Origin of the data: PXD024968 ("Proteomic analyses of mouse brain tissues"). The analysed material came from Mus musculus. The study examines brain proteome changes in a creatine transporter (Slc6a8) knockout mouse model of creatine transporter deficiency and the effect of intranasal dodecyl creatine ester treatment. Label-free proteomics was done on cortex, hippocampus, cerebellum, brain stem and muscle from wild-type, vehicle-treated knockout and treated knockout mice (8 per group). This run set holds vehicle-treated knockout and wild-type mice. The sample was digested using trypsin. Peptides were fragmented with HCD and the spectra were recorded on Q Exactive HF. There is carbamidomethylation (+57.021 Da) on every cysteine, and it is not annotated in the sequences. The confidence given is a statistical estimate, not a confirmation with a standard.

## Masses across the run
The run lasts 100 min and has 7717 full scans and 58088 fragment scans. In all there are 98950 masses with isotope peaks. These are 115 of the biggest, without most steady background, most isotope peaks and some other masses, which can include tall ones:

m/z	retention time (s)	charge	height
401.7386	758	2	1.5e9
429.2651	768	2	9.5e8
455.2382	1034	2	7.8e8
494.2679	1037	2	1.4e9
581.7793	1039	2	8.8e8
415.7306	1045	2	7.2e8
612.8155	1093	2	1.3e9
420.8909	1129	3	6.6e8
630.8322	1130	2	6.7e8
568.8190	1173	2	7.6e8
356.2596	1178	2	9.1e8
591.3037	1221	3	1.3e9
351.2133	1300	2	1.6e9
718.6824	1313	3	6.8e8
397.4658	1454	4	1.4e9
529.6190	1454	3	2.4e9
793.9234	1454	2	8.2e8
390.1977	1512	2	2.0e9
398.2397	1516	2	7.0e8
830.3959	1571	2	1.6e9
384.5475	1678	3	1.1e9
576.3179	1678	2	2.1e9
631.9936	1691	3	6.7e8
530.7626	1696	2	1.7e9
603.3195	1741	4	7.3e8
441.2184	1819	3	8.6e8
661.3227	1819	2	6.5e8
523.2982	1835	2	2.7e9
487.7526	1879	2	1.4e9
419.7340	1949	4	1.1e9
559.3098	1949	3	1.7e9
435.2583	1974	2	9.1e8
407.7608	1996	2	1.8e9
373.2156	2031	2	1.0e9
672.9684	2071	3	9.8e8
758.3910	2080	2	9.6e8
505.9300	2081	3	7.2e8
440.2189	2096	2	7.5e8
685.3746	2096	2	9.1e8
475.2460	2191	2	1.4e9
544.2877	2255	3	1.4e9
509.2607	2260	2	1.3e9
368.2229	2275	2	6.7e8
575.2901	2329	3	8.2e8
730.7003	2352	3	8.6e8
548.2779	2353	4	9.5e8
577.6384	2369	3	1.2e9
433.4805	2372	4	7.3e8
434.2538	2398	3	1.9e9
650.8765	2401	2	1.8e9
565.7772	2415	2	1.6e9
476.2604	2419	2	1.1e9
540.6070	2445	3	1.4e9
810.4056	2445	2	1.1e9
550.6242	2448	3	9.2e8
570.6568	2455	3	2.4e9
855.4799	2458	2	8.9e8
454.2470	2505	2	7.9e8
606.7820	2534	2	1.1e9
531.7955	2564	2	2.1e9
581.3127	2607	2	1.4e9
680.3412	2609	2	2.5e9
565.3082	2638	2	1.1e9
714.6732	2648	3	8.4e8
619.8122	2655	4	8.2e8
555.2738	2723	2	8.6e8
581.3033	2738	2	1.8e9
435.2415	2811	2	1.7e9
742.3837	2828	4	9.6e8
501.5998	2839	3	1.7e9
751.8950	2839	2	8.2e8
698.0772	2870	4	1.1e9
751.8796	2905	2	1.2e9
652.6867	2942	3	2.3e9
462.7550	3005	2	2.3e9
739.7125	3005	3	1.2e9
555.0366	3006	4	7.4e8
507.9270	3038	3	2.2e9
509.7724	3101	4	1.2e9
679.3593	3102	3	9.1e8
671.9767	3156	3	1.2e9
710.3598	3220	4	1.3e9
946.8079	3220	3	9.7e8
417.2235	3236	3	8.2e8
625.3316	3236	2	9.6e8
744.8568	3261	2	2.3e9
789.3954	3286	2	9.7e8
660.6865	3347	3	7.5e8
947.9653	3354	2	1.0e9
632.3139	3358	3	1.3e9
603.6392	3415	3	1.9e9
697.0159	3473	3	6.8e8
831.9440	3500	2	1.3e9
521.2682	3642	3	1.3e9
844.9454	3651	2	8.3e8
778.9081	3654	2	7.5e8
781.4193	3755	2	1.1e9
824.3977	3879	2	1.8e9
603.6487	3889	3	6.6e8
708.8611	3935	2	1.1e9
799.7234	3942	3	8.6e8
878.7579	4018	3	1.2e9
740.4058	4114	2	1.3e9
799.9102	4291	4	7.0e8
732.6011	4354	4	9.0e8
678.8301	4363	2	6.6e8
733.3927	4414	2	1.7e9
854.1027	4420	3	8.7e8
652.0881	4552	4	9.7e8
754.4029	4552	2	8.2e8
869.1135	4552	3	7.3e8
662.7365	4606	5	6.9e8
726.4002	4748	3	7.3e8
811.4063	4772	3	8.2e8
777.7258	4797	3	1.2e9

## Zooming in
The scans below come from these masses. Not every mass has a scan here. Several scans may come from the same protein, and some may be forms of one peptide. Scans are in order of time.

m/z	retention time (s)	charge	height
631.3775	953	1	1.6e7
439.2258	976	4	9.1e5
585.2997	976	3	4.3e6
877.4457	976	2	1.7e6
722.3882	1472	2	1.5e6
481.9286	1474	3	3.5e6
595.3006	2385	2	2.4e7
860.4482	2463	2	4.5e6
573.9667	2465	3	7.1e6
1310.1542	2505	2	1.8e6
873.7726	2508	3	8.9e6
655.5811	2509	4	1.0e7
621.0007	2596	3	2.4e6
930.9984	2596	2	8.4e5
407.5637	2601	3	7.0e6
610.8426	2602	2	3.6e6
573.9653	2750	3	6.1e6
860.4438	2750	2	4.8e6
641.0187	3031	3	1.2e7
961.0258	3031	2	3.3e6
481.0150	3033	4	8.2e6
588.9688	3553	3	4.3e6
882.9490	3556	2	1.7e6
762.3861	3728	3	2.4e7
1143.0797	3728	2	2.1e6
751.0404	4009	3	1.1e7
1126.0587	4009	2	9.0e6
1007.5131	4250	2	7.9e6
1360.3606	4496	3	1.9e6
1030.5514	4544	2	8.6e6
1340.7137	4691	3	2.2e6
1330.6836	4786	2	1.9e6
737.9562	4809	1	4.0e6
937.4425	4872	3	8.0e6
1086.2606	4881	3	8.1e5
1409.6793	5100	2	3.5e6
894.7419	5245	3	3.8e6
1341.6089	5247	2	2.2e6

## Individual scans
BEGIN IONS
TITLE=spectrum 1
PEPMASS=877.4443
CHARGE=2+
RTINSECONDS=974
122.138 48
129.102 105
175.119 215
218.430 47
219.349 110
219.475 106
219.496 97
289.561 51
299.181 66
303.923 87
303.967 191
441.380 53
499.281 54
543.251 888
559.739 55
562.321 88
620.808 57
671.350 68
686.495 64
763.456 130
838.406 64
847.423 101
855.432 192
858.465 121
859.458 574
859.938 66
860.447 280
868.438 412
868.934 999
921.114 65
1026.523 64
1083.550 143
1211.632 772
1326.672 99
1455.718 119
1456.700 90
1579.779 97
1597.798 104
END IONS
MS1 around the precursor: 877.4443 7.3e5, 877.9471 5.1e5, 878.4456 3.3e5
Putative peptide: AAREDKGTYTITASNR
Confidence: 0.90
Protein: Titin (Ttn, A2ASS6)
Identified fragments:
  175.119 y1
  1026.523 y9
  1083.550 y10
  1211.632 y11
  1326.672 y12
  1455.718 y13
  299.181 b3
  543.251 b5
  671.350 b6
  1579.779 b15
  868.438 parent-H2O++
  868.934 parent-NH3++

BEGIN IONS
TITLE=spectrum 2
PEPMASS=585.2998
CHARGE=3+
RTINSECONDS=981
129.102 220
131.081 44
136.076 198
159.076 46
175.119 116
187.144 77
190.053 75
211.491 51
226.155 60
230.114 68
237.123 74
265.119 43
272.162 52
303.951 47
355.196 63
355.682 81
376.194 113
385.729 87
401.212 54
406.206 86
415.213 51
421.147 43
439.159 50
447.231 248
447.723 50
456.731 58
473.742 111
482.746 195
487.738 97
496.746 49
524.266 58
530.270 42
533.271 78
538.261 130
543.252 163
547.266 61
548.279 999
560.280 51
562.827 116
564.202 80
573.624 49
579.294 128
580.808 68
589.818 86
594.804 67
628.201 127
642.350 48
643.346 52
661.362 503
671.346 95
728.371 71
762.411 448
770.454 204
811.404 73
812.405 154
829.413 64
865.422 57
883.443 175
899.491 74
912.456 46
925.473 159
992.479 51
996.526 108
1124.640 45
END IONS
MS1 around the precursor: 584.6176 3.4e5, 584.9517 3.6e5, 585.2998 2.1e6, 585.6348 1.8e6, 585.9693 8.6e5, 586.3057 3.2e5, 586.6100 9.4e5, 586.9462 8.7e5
Same neutral mass as scan 1, at another charge and at about the same time. The peaks in common include scan 1's b5, b6 and y1.
Putative peptide: AAREDKGTYTITASNR
Confidence: 0.99
Protein: Titin (Ttn, A2ASS6)
Identified fragments:
  175.119 y1
  376.194 y3
  447.231 y4
  548.279 y5
  661.362 y6
  762.411 y7
  925.473 y8
  543.252 b5
  671.346 b6
  728.371 b7
  829.413 b8
  415.213 b8++
  992.479 b9
  496.746 b9++
  547.266 b10++
  530.270 y5-H2O
  643.346 y6-H2O
  533.271 y10-H2O++
  355.682 b7-H2O++
  811.404 b8-H2O
  406.206 b8-H2O++
  487.738 b9-H2O++
  538.261 b10-H2O++
  594.804 b11-H2O++
  579.294 parent-H2O+++
  131.081 int. GT-CO
  159.076 int. GT
  237.123 int. TY-CO
  265.119 int. TY
  136.076 imm(Y)

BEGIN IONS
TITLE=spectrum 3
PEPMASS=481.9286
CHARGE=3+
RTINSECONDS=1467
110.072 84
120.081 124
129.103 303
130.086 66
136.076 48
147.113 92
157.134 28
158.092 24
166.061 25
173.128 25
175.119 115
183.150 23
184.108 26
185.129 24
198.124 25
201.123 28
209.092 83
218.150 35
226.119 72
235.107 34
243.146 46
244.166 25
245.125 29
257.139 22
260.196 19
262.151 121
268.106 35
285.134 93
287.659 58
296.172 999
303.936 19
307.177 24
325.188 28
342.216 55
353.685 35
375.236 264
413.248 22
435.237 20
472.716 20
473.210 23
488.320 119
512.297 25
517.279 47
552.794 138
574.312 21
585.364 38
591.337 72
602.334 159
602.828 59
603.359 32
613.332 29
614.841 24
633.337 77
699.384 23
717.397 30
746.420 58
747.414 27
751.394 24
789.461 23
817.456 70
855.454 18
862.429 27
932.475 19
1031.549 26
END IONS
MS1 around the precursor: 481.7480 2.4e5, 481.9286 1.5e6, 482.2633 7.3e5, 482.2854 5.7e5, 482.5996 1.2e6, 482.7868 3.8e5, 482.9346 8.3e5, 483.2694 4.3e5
Putative peptide: FHKVTNDNLLSR
Confidence: 0.99
Protein: Titin (Ttn, A2ASS6)
Identified fragments:
  175.119 y1
  262.151 y2
  375.236 y3
  488.320 y4
  932.475 y8
  1031.549 y9
  285.134 b2
  512.297 b4
  307.177 b5++
  158.092 y1-NH3
  245.125 y2-NH3
  699.384 y6-H2O
  257.139 a2
  110.072 imm(H)
  120.081 imm(F)

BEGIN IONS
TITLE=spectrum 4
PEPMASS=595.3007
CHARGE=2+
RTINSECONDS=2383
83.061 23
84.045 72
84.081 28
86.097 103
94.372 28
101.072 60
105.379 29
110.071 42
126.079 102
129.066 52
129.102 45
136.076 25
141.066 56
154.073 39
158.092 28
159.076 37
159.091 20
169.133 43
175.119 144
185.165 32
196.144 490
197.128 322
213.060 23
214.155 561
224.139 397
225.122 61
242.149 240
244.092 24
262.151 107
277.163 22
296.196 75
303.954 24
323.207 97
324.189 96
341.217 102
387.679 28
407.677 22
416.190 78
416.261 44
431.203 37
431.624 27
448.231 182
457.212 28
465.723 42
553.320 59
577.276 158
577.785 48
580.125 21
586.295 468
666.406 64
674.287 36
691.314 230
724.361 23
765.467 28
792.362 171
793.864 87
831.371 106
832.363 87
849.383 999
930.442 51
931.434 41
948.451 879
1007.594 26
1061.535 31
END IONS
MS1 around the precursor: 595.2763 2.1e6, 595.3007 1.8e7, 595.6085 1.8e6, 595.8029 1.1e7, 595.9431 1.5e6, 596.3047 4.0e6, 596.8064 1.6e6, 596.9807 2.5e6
Putative peptide: QLVGTNEWSR
Confidence: 0.99
Protein: Titin (Ttn, A2ASS6)
Identified fragments:
  175.119 y1
  262.151 y2
  448.231 y3
  577.276 y4
  691.314 y5
  792.362 y6
  849.383 y7
  948.451 y8
  1061.535 y9
  242.149 b2
  341.217 b3
  158.092 y1-NH3
  431.203 y3-NH3
  674.287 y5-NH3
  387.679 y6-H2O++
  831.371 y7-H2O
  832.363 y7-NH3
  416.190 y7-H2O++
  930.442 y8-H2O
  931.434 y8-NH3
  465.723 y8-H2O++
  224.139 b2-H2O
  225.122 b2-NH3
  323.207 b3-H2O
  324.189 b3-NH3
  724.361 b7-H2O
  101.072 a1
  214.155 a2
  586.295 parent-H2O++
  141.066 int. GT-H2O
  159.076 int. GT
  244.092 int. NE
  84.045 imm(E-H2O)
  86.097 imm(L/I)
  159.091 imm(W)

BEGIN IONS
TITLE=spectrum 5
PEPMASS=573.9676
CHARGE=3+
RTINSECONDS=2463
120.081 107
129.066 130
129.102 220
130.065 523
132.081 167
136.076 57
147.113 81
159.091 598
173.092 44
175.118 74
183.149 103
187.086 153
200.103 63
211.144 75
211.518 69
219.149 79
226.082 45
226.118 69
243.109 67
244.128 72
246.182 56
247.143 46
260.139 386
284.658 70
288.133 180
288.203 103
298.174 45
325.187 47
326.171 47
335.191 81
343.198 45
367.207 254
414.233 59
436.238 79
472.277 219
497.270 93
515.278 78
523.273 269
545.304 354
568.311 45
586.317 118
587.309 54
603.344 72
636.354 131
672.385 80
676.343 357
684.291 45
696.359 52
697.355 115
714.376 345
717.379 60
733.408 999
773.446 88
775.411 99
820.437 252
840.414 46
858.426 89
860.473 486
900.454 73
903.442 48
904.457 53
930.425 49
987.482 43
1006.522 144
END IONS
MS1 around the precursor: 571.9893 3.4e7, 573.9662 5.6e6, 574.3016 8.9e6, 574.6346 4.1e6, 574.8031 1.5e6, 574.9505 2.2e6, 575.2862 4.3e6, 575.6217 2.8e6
Putative peptide: KDVATAQWSPLSTTSK
Confidence: 0.99
Protein: Titin (Ttn, A2ASS6)
Identified fragments:
  147.113 y1
  335.191 y3
  436.238 y4
  523.273 y5
  636.354 y6
  733.408 y7
  367.207 y7++
  820.437 y8
  1006.522 y9
  244.128 b2
  343.198 b3
  414.233 b4
  515.278 b5
  586.317 b6
  714.376 b7
  900.454 b8
  987.482 b9
  129.102 y1-H2O
  159.091 y3-H2O++
  226.118 b2-H2O
  325.187 b3-H2O
  326.171 b3-NH3
  497.270 b5-H2O
  568.311 b6-H2O
  284.658 b6-H2O++
  696.359 b7-H2O
  697.355 b7-NH3
  173.092 int. AT
  183.149 int. PL-CO
  200.103 int. AQ
  211.144 int. PL
  298.174 int. SPL

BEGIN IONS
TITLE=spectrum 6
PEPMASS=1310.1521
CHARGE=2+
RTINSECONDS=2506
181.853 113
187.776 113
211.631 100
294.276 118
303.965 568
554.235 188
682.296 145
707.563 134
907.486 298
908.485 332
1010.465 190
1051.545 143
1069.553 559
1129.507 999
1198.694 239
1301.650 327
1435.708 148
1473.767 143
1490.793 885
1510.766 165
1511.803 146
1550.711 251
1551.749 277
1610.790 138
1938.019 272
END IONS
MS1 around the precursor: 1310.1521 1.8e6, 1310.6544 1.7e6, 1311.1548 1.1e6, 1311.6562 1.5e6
Putative peptide: NSSGHAQGSAIVNVLDRPGPCQNLK
Confidence: 0.90
Protein: Titin (Ttn, A2ASS6)
Identified fragments:
  1069.553 y9
  1510.766 y13
  1938.019 y18
  554.235 b6
  682.296 b7
  1010.465 b11
  1435.708 b15
  1301.650 parent-NH3++

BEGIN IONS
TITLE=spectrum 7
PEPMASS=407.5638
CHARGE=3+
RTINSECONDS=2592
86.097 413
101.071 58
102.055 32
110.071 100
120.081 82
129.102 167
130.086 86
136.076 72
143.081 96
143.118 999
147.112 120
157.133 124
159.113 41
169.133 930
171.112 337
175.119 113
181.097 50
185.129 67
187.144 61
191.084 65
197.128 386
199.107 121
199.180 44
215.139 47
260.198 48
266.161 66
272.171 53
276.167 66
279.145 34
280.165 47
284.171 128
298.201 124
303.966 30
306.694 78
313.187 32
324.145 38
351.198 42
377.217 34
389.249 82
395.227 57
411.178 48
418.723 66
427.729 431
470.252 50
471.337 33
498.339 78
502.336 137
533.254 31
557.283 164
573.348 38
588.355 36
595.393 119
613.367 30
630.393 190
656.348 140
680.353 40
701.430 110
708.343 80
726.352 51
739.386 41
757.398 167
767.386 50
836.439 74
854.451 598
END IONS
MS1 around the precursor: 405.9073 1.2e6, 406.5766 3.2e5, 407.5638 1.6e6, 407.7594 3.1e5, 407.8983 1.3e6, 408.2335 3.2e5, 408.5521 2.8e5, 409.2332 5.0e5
Putative peptide: AVPVPTVSWHK
Confidence: 0.99
Protein: Titin (Ttn, A2ASS6)
Identified fragments:
  147.112 y1
  284.171 y2
  470.252 y3
  557.283 y4
  279.145 y4++
  656.348 y5
  757.398 y6
  854.451 y7
  427.729 y7++
  171.112 b2
  129.102 y1-H2O
  130.086 y1-NH3
  266.161 y2-H2O
  739.386 y6-H2O
  836.439 y7-H2O
  418.723 y7-H2O++
  143.118 a2
  169.133 int. VP-CO
  181.097 int. PT-H2O
  197.128 int. VP
  199.107 int. PT
  324.145 int. WH
  395.227 int. PVPT
  411.178 int. SWH
  708.343 int. PTVSWH
  110.071 imm(H)

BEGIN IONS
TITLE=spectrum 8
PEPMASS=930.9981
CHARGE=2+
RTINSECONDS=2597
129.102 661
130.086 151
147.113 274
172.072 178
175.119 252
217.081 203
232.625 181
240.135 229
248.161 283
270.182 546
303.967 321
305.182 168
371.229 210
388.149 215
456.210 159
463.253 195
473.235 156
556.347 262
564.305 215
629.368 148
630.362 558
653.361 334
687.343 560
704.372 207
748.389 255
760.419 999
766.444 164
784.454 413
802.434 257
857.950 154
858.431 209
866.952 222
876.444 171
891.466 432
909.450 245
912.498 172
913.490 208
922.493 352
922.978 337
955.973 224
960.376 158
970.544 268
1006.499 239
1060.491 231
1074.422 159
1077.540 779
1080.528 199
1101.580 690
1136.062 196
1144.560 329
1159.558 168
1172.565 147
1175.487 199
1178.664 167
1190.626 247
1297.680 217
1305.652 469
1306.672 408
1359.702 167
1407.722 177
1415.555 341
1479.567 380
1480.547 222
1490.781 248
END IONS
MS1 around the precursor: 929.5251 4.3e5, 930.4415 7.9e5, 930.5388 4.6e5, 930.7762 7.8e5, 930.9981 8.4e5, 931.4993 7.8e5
Putative peptide: KELGKDIWMPVTSASAK
Confidence: 0.99
Protein: Titin (Ttn, A2ASS6)
Identified fragments:
  147.113 y1
  305.182 y3
  463.253 y5
  564.305 y6
  760.419 y8
  891.466 y9
  1077.540 y10
  1190.626 y11
  1305.652 y12
  1490.781 y14
  802.434 y15++
  866.952 y16++
  371.229 b3
  556.347 b5
  784.454 b7
  970.544 b8
  1101.580 b9
  1297.680 b11
  857.950 b16++
  129.102 y1-H2O
  130.086 y1-NH3
  858.431 y16-NH3++
  240.135 b2-H2O
  653.361 b6-H2O
  766.444 b7-H2O
  922.493 parent-NH3++

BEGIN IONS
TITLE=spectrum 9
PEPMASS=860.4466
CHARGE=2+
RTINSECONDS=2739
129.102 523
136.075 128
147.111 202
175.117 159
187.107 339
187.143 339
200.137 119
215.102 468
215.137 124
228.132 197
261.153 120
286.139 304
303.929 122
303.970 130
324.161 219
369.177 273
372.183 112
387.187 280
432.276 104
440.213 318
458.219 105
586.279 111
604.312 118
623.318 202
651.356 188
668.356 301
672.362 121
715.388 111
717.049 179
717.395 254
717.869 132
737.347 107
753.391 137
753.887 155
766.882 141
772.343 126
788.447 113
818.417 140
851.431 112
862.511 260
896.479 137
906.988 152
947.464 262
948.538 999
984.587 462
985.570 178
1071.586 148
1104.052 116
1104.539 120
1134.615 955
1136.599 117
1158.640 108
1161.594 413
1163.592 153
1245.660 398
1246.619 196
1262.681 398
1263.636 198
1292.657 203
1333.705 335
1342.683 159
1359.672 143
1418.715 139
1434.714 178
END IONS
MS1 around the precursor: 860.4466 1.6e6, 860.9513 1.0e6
Putative peptide: DVATAQWSPLSTTSKK
Confidence: 0.99
Protein: Titin (Ttn, A2ASS6)
Identified fragments:
  147.111 y1
  651.356 y6
  948.538 y9
  1134.615 y10
  1262.681 y11
  1333.705 y12
  717.869 y13++
  753.391 y14++
  215.102 b2
  286.139 b3
  387.187 b4
  458.219 b5
  586.279 b6
  129.102 y1-H2O
  1245.660 y11-NH3
  623.318 y11-NH3++
  369.177 b4-H2O
  440.213 b5-H2O
  187.107 a2
  851.431 parent-H2O++
  372.183 int. ATAQ
  753.887 y14++ 13C

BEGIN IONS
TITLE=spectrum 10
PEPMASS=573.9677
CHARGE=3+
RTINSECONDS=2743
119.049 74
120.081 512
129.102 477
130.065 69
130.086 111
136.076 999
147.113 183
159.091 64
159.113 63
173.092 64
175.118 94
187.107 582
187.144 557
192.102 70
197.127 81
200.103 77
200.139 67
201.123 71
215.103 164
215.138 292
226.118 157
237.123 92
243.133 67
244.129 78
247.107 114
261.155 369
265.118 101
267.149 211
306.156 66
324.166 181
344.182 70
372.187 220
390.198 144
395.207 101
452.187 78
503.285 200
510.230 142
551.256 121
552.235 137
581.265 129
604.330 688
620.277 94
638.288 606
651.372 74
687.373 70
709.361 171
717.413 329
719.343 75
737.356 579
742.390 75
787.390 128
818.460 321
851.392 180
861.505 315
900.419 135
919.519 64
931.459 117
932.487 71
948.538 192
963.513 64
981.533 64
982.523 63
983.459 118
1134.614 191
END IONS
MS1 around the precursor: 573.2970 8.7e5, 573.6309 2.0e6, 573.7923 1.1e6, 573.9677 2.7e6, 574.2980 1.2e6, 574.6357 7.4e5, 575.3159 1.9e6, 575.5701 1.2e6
Same neutral mass as scan 9, at another charge and at about the same time. Recurring here: scan 9's b2, y1, y9 and y10.
Putative peptide: DVATAQWSPLSTTSKK
Confidence: 0.90
Protein: Titin (Ttn, A2ASS6)
Identified fragments:
  147.113 y1
  651.372 y6
  861.505 y8
  948.538 y9
  1134.614 y10
  215.103 b2
  787.390 b15++
  129.102 y1-H2O
  130.086 y1-NH3
  187.107 a2
  159.091 imm(W)
Likely co-fragmented peptide: SVHADAGVYTITLENK [z=3] - y2 261.155, b3 324.166, y3 390.198, b4 395.207, y4 503.285, b5 510.230, b6 581.265, y5 604.330, b7 638.288, y6 717.413, b8 737.356, y7 818.460, b9 900.419

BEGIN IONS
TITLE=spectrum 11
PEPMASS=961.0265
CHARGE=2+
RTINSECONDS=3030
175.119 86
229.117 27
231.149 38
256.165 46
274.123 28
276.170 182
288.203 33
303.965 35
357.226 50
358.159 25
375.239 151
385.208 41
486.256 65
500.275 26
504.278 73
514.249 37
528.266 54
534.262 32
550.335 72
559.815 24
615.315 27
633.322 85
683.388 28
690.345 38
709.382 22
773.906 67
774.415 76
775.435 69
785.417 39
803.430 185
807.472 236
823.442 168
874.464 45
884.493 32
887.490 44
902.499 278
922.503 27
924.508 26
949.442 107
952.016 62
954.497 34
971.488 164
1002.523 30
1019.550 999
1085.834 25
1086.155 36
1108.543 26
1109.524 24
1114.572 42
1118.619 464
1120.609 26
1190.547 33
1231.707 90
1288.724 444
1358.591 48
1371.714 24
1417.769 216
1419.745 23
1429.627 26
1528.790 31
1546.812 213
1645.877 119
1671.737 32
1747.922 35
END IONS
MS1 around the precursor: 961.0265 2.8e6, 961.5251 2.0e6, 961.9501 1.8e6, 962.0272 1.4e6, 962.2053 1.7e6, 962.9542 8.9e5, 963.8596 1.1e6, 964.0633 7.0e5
Putative peptide: FKVEEGIVPDKEYVLR
Confidence: 0.99
Protein: Titin (Ttn, A2ASS6)
Identified fragments:
  175.119 y1
  288.203 y2
  550.335 y4
  807.472 y6
  922.503 y7
  1019.550 y8
  1118.619 y9
  559.815 y9++
  1231.707 y10
  1288.724 y11
  1417.769 y12
  709.382 y12++
  1546.812 y13
  773.906 y13++
  1645.877 y14
  823.442 y14++
  887.490 y15++
  276.170 b2
  375.239 b3
  504.278 b4
  633.322 b5
  690.345 b6
  803.430 b7
  902.499 b8
  500.275 b9++
  1114.572 b10
  1371.714 b12
  1002.523 y8-NH3
  1528.790 y13-H2O
  357.226 b3-H2O
  615.315 b5-H2O
  785.417 b7-H2O
  884.493 b8-H2O
  775.435 a7
  952.016 parent-H2O++
  229.117 int. VE
  358.159 int. VEE
  486.256 int. KVEE

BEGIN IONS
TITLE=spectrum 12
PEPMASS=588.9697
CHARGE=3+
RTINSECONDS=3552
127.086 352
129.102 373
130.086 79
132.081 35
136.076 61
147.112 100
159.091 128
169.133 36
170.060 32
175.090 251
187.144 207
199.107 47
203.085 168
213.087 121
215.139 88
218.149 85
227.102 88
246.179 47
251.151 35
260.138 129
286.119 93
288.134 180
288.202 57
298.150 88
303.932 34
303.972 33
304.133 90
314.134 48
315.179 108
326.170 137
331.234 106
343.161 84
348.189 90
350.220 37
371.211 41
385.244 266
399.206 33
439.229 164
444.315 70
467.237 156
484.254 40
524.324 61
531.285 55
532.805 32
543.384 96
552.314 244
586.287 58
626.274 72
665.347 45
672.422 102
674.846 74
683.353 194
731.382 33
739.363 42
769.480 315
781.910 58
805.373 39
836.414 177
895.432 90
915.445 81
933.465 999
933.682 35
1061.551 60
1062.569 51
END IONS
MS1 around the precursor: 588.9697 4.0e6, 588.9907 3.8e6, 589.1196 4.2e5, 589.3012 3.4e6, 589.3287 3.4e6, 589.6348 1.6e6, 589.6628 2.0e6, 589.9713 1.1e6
Putative peptide: AMTITWKPPLYDGGSK
Confidence: 0.99
Protein: Titin (Ttn, A2ASS6)
Identified fragments:
  147.112 y1
  348.189 y4
  626.274 y6
  739.363 y7
  836.414 y8
  933.465 y9
  467.237 y9++
  1061.551 y10
  531.285 y10++
  674.846 y12++
  731.382 y13++
  781.910 y14++
  203.085 b2
  304.133 b3
  129.102 y1-H2O
  130.086 y1-NH3
  915.445 y9-H2O
  286.119 b3-H2O
  399.206 b4-H2O
  175.090 a2
  586.287 int. PPLYD
  136.076 imm(Y)
  159.091 imm(W)
Likely co-fragmented peptide: TTVHIMPDTPEVILAK [z=3] - y2 218.149, y3 331.234, b4 439.229, y4 444.315, y5 543.384, b5 552.314, b6 683.353, y7 769.480, b8 895.432

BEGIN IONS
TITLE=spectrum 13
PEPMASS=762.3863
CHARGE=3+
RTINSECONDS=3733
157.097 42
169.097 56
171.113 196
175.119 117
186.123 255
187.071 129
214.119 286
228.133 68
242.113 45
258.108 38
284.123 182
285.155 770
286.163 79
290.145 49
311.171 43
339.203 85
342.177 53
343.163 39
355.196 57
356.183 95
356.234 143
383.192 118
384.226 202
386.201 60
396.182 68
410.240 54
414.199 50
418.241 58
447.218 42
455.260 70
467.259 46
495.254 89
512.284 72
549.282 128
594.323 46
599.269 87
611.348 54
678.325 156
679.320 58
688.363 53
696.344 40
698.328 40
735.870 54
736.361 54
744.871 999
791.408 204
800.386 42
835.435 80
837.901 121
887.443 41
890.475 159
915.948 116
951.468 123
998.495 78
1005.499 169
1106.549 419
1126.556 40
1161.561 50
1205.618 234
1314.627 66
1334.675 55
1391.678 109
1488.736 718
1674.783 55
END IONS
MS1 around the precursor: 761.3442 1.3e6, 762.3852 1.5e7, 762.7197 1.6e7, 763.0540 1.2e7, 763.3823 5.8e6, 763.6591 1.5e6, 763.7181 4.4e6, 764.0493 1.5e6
Putative peptide: AVNVAGVGEPGEVTDVIEMKDR
Confidence: 0.99
Protein: Titin (Ttn, A2ASS6)
Identified fragments:
  175.119 y1
  290.145 y2
  418.241 y3
  549.282 y4
  678.325 y5
  791.408 y6
  890.475 y7
  1005.499 y8
  1106.549 y9
  1205.618 y10
  1391.678 y12
  696.344 y12++
  1488.736 y13
  744.871 y13++
  1674.783 y15
  837.901 y15++
  887.443 y16++
  915.948 y17++
  951.468 y18++
  171.113 b2
  285.155 b3
  384.226 b4
  455.260 b5
  512.284 b6
  611.348 b7
  998.495 b20++
  735.870 y13-H2O++
  736.361 y13-NH3++
  800.386 y14-H2O++
  495.254 b6-NH3
  594.323 b7-NH3
  157.097 int. GV
  186.123 int. VN-CO
  187.071 int. GE
  214.119 int. VN
  228.133 int. VAG
  284.123 int. GEP
  342.177 int. NVAG
  343.163 int. GVGE
  383.192 int. VGEP
  599.269 int. PGEVTD
Likely co-fragmented peptide: LHLQQSGSFQYYFLQGNEK [z=3] - y4 447.218, y6 688.363, y7 835.435, b10 1126.556, y9 1161.561

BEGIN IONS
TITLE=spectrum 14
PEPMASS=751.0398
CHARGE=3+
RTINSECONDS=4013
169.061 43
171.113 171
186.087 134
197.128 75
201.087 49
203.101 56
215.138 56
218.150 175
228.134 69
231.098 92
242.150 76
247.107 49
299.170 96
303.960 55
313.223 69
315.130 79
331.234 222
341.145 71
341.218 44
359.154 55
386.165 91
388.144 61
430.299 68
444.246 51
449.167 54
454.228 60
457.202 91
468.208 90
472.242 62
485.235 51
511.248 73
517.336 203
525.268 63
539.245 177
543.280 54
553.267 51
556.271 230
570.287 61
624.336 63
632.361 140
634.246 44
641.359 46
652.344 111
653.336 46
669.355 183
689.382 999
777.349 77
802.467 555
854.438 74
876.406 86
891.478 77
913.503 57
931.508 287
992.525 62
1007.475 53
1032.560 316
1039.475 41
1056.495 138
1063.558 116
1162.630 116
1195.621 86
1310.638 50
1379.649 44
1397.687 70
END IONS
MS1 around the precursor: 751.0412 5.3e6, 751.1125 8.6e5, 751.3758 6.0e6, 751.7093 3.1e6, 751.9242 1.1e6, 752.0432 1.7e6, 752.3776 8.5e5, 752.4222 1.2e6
Putative peptide: VAAENAIGQSDYTEIGDSVLAK
Confidence: 0.99
Protein: Titin (Ttn, A2ASS6)
Identified fragments:
  218.150 y2
  331.234 y3
  430.299 y4
  517.336 y5
  632.361 y6
  689.382 y7
  802.467 y8
  931.508 y9
  1032.560 y10
  1195.621 y11
  1310.638 y12
  1397.687 y13
  171.113 b2
  242.150 b3
  485.235 b5
  556.271 b6
  669.355 b7
  854.438 b9
  1056.495 b11
  313.223 y3-H2O
  913.503 y9-H2O
  468.208 b5-NH3
  539.245 b6-NH3
  1039.475 b11-NH3
  641.359 a7
  186.087 int. NA
  201.087 int. AE
  203.101 int. TE-CO
  231.098 int. TE
  299.170 int. NAI
  315.130 int. AEN
  359.154 int. GDSV
  386.165 int. AAEN
  388.144 int. GQSD

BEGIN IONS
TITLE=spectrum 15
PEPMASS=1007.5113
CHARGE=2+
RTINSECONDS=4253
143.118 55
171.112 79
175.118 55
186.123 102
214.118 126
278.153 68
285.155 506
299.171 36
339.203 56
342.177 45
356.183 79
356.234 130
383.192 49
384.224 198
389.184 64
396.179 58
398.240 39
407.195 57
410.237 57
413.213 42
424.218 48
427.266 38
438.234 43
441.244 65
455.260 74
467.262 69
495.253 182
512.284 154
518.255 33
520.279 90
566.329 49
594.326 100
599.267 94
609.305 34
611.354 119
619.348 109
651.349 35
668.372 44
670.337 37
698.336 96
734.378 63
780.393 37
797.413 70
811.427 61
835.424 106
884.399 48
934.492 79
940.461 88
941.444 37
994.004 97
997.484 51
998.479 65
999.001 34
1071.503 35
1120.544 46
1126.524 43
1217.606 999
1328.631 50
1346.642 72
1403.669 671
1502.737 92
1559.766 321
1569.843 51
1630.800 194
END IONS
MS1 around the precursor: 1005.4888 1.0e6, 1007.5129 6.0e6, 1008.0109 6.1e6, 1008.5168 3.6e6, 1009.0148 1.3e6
Against scan 13, the neutral mass is about 271.13 Da lighter. Recurring here: that scan's b2, b3, b4, b5, b6 and b7. Shifted by that mass: scan 13's y4 to 278.153 (y2 here), y5 to 407.195 (y3 here), y6 to 520.279 (y4 here), y7 to 619.348 (y5 here), y8 to 734.378 (y6 here).
Putative peptide: AVNVAGVGEPGEVTDVIEMK
Confidence: 0.99
Protein: Titin (Ttn, A2ASS6)
Identified fragments:
  278.153 y2
  407.195 y3
  520.279 y4
  619.348 y5
  734.378 y6
  835.424 y7
  934.492 y8
  1120.544 y10
  1217.606 y11
  609.305 y11++
  1346.642 y12
  1403.669 y13
  1502.737 y14
  1559.766 y15
  780.393 y15++
  1630.800 y16
  171.112 b2
  285.155 b3
  384.224 b4
  455.260 b5
  512.284 b6
  611.354 b7
  668.372 b8
  797.413 b9
  389.184 y3-H2O
  1328.631 y12-H2O
  438.234 b5-NH3
  495.253 b6-NH3
  594.326 b7-NH3
  651.349 b8-NH3
  143.118 a2
  427.266 a5
  999.001 parent-NH3++
  186.123 int. VN-CO
  214.118 int. VN
  342.177 int. NVAG
  383.192 int. VGEP
  599.267 int. PGEVTD

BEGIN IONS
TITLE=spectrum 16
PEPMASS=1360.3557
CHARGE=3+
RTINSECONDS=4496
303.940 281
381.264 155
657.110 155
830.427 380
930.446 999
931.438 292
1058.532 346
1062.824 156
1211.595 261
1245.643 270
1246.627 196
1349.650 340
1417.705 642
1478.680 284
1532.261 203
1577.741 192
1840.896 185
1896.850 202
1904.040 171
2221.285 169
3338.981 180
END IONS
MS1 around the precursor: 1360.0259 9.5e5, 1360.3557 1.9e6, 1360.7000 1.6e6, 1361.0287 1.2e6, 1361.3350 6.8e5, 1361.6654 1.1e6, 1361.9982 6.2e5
Putative peptide: SKESADLVWTKPLSDGGSPILGYVVEYQKPGTAQWDR as its M+1 isotope
Confidence: 0.50
Competing matches: SKESADLVWTKPLSDGGSPILGYVVEYQ[Deamidated]KPGTAQWDR (confidence 0.10)
The extra dalton could be deamidation or an isotope peak.
Protein: Titin (Ttn, A2ASS6), if the peptide is right
Identified fragments (first sequence):
  930.446 y8
  1058.532 y9
  1349.650 y11
  1478.680 y12
  1577.741 y13
  830.427 b8
  1245.643 b11
  1840.896 b18-H2O

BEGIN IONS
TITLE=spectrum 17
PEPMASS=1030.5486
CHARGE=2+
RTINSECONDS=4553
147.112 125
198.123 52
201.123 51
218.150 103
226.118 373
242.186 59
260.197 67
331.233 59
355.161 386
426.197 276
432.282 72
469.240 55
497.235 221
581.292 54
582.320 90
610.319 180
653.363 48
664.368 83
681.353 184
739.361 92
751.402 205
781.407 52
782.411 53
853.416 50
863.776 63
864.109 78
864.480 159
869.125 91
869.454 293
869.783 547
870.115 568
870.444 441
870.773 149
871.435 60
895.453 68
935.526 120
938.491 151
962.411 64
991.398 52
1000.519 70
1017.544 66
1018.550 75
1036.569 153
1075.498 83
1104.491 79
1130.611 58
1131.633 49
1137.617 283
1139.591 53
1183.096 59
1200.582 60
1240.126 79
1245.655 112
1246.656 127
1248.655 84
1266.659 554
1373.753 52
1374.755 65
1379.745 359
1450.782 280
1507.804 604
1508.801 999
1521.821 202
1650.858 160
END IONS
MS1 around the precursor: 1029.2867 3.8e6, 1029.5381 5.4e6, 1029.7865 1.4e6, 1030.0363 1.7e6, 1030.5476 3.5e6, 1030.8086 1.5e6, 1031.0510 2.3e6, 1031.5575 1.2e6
Putative peptide: ALPQEAAIETTAISSSMVIK
Confidence: 0.99
Protein: Titin (Ttn, A2ASS6)
Identified fragments:
  147.112 y1
  260.197 y2
  664.368 y6
  751.402 y7
  864.480 y8
  935.526 y9
  1036.569 y10
  1137.617 y11
  1266.659 y12
  1379.745 y13
  1450.782 y14
  1521.821 y15
  1650.858 y16
  938.491 y18++
  610.319 b6
  681.353 b7
  242.186 y2-H2O
  1248.655 y12-H2O
  582.320 a6
  653.363 a7
  355.161 int. PQE
  426.197 int. PQEA
  497.235 int. PQEAA

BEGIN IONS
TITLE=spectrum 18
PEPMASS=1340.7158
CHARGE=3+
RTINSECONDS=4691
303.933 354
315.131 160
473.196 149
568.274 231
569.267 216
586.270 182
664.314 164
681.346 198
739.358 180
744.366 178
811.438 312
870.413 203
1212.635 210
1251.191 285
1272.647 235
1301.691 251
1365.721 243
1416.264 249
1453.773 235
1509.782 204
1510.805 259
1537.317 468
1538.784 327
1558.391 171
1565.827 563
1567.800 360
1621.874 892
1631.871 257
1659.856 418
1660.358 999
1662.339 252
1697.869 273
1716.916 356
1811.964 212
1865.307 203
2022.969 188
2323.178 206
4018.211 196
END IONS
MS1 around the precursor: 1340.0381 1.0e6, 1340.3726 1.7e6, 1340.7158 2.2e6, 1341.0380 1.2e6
Putative peptide: IAAENSIGMGPFVETPNALVIRDPITVPERPEDLEVK as its M+3 isotope
Confidence: 0.60
Protein: Titin (Ttn, A2ASS6), if the peptide is right
Identified fragments:
  1621.874 y14
  811.438 y14++
  1365.721 y24++
  1537.317 y27++
  1565.827 y28++
  1659.856 y30++
  681.346 b7-H2O
  739.358 b8-NH3
  1660.358 y30++ 13C

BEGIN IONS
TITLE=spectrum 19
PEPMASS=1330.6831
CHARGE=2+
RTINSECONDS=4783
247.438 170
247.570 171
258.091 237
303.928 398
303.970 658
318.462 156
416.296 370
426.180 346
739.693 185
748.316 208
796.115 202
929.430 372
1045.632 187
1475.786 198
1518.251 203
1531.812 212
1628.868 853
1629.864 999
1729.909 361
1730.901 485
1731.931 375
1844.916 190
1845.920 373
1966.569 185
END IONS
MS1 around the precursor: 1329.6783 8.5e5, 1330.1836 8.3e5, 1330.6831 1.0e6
Putative peptide: APCSVSVLDTPGPPINFVFEDIRK as its M+2 isotope
Confidence: 0.60
Protein: Titin (Ttn, A2ASS6), if the peptide is right
Identified fragments:
  416.296 y3
  1531.812 y13
  1628.868 y14
  1729.909 y15
  929.430 b9
  1629.864 y14 13C
  1730.901 y15 13C

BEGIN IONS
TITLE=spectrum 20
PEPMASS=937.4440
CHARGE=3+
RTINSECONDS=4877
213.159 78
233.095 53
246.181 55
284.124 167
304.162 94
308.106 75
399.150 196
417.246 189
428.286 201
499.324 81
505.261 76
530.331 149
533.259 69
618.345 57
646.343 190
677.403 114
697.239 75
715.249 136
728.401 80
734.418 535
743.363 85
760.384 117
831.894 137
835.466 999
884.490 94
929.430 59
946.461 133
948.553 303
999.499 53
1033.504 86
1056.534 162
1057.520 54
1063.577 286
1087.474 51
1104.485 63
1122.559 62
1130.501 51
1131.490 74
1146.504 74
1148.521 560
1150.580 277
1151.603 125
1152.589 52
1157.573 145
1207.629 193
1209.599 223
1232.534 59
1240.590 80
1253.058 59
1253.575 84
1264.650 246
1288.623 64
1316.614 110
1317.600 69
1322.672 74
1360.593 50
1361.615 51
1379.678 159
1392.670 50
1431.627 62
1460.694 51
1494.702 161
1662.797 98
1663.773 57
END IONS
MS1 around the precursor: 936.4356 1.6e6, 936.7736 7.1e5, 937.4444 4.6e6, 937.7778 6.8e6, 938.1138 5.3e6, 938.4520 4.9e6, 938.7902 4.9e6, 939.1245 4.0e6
Putative peptide: KMCLLNWSDPADDGGSDITGFIIER
Confidence: 0.99
Protein: Titin (Ttn, A2ASS6)
Identified fragments:
  304.162 y2
  417.246 y3
  530.331 y4
  677.403 y5
  734.418 y6
  835.466 y7
  948.553 y8
  1063.577 y9
  1207.629 y11
  1264.650 y12
  1379.678 y13
  1494.702 y14
  1662.797 y16
  831.894 y16++
  533.259 b4
  646.343 b5
  760.384 b6
  946.461 b7
  1033.504 b8
  1148.521 b9
  1316.614 b11
  1431.627 b12
  743.363 b6-NH3
  929.430 b7-NH3
  1130.501 b9-H2O
  1131.490 b9-NH3
  505.261 a4
  618.345 a5
  1288.623 a11
  284.124 int. DPA
  399.150 int. DPAD

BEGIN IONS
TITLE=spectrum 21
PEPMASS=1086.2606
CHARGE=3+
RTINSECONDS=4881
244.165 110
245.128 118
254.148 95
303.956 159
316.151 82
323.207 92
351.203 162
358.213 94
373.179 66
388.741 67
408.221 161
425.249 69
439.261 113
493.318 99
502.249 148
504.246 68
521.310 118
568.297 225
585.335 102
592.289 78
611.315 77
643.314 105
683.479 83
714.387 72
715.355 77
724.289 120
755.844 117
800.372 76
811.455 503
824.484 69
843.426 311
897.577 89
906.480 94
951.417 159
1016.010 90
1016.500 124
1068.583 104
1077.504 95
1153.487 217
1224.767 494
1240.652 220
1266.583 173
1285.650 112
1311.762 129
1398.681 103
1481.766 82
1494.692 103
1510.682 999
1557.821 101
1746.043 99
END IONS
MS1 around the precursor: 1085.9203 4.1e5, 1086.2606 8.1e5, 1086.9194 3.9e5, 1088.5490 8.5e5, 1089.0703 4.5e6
Putative peptide: KKTIIVDVLDVPGPVGIPFLSDNLTNDSCK as its M+2 isotope
Confidence: 0.90
Protein: Titin (Ttn, A2ASS6)
Identified fragments:
  724.289 y6
  951.417 y8
  1153.487 y10
  1266.583 y11
  1510.682 y13
  755.844 y13++
  1016.010 y19++
  683.479 b6
  897.577 b8
  1224.767 b11
  254.148 int. VPG
  316.151 int. LSD
  351.203 int. VPGP
  358.213 int. IPF
  408.221 int. PGPVG
  521.310 int. PGPVGI

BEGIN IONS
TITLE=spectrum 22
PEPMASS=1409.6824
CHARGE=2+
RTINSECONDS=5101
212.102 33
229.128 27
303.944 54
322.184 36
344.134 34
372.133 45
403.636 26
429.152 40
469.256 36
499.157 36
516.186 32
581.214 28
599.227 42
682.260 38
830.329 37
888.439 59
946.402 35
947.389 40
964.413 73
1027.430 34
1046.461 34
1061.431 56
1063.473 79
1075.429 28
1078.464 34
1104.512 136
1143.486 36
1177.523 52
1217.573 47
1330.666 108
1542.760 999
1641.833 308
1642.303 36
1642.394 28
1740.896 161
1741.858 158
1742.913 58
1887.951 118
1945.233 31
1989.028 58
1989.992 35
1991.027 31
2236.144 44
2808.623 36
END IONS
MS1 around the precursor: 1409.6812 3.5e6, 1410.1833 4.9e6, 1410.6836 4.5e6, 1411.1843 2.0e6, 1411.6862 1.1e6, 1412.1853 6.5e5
Putative peptide: VNPNCGSTTFVVPDLISEQQYFFR
Confidence: 0.90
Protein: Titin (Ttn, A2ASS6)
Identified fragments:
  322.184 y2
  469.256 y3
  888.439 y6
  1104.512 y8
  1217.573 y9
  1330.666 y10
  1542.760 y12
  1641.833 y13
  1740.896 y14
  1887.951 y15
  1989.028 y16
  1078.464 b10
  1177.523 b11
  1061.431 b10-NH3
  212.102 int. NP
  372.133 int. PNC
  429.152 int. PNCG
  516.186 int. PNCGS

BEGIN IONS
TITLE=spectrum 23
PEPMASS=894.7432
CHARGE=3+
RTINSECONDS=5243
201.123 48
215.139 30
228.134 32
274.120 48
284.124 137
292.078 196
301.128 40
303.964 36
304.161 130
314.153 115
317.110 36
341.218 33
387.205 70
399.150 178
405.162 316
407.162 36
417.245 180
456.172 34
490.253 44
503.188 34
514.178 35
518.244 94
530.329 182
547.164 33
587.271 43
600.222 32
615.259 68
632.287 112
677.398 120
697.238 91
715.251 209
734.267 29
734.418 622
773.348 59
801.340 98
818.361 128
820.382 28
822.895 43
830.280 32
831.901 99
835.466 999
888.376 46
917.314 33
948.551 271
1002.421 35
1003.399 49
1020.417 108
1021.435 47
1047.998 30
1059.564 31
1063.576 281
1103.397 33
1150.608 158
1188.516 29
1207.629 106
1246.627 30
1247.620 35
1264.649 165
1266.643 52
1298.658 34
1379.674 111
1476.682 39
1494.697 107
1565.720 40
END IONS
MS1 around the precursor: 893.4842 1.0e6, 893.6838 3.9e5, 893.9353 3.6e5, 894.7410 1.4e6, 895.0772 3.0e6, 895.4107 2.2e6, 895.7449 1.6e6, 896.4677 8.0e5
Relative to scan 20, the neutral mass is about 128.10 Da lighter. Shared peaks include scan 20's y7, y8, y9, y11, y12, y13, y14 and y16++. Moved by the same mass: that scan's b4 to 405.162 (b3 here), b5 to 518.244 (b4 here), b6 to 632.287 (b5 here), b7 to 818.361 (b6 here), b9 to 1020.417 (b8 here).
Putative peptide: MCLLNWSDPADDGGSDITGFIIER
Confidence: 0.99
Protein: Titin (Ttn, A2ASS6)
Identified fragments:
  304.161 y2
  417.245 y3
  530.329 y4
  677.398 y5
  734.418 y6
  835.466 y7
  948.551 y8
  1063.576 y9
  1150.608 y10
  1207.629 y11
  1264.649 y12
  1379.674 y13
  1494.697 y14
  831.901 y16++
  292.078 b2
  405.162 b3
  518.244 b4
  632.287 b5
  818.361 b6
  1020.417 b8
  1188.516 b10
  1247.620 y12-NH3
  1476.682 y14-H2O
  822.895 y16-H2O++
  615.259 b5-NH3
  801.340 b6-NH3
  888.376 b7-NH3
  1002.421 b8-H2O
  1003.399 b8-NH3
  490.253 a4
  215.139 int. IT
  228.134 int. LN
  274.120 int. CL
  284.124 int. DPA
  301.128 int. NW
  317.110 int. DGGS
  341.218 int. LLN
  387.205 int. CLL
  399.150 int. DPAD
  456.172 int. PADDG
  503.188 int. NWSD

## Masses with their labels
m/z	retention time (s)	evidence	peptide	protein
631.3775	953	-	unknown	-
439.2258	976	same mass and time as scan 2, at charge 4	AAREDKGTYTITASNR	Ttn
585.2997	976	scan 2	AAREDKGTYTITASNR	Ttn
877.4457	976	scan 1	AAREDKGTYTITASNR	Ttn
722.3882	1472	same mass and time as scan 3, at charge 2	FHKVTNDNLLSR	Ttn
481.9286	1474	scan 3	FHKVTNDNLLSR	Ttn
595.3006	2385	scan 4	QLVGTNEWSR	Ttn
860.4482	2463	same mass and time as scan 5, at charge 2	KDVATAQWSPLSTTSK	Ttn
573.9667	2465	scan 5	KDVATAQWSPLSTTSK	Ttn
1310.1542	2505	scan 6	NSSGHAQGSAIVNVLDRPGPCQNLK	Ttn
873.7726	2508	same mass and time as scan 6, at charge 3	NSSGHAQGSAIVNVLDRPGPCQNLK	Ttn
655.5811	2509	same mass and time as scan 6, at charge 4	NSSGHAQGSAIVNVLDRPGPCQNLK	Ttn
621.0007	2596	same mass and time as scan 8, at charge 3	KELGKDIWMPVTSASAK	Ttn
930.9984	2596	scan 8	KELGKDIWMPVTSASAK	Ttn
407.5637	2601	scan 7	AVPVPTVSWHK	Ttn
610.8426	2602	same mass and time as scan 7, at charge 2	AVPVPTVSWHK	Ttn
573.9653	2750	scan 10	DVATAQWSPLSTTSKK	Ttn
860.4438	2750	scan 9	DVATAQWSPLSTTSKK	Ttn
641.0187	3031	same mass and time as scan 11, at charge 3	FKVEEGIVPDKEYVLR	Ttn
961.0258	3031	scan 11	FKVEEGIVPDKEYVLR	Ttn
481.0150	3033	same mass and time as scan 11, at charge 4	FKVEEGIVPDKEYVLR	Ttn
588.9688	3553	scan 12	AMTITWKPPLYDGGSK	Ttn
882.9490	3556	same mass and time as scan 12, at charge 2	AMTITWKPPLYDGGSK	Ttn
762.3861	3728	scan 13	AVNVAGVGEPGEVTDVIEMKDR	Ttn
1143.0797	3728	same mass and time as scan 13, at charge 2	AVNVAGVGEPGEVTDVIEMKDR	Ttn
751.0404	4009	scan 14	VAAENAIGQSDYTEIGDSVLAK	Ttn
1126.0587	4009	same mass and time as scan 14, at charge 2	VAAENAIGQSDYTEIGDSVLAK	Ttn
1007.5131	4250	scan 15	AVNVAGVGEPGEVTDVIEMK	Ttn
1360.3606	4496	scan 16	SKESADLVWTKPLSDGGSPILGYVVEYQKPGTAQWDR as its M+1 isotope (uncertain)	Ttn, if the peptide is right
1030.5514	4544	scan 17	ALPQEAAIETTAISSSMVIK	Ttn
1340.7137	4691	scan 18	IAAENSIGMGPFVETPNALVIRDPITVPERPEDLEVK as its M+3 isotope (uncertain)	Ttn, if the peptide is right
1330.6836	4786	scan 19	APCSVSVLDTPGPPINFVFEDIRK as its M+2 isotope (uncertain)	Ttn, if the peptide is right
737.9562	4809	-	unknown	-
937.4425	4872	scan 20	KMCLLNWSDPADDGGSDITGFIIER	Ttn
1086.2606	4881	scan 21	KKTIIVDVLDVPGPVGIPFLSDNLTNDSCK as its M+2 isotope	Ttn
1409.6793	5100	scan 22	VNPNCGSTTFVVPDLISEQQYFFR	Ttn
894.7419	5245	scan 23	MCLLNWSDPADDGGSDITGFIIER	Ttn
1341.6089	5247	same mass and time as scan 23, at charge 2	MCLLNWSDPADDGGSDITGFIIER	Ttn

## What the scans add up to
- Scans 1, 2, 3, 4, 5, 6, 7, 8, 9, 10, 11, 12, 13, 14, 15, 17, 20, 21, 22 and 23: 18 peptides of Titin (Ttn, A2ASS6). These scans cover residues 15946-15967, 16133-16148, 16201-16211, 16384-16399, 16830-16839, 17000-17024, 17256-17271, 17750-17773, 18286-18307, 18353-18372, 18394-18423, 18552-18563, 18741-18757, 19138-19154 and 19774-19798 of its 35213 residues. Scans 16, 18 and 19 may belong here too.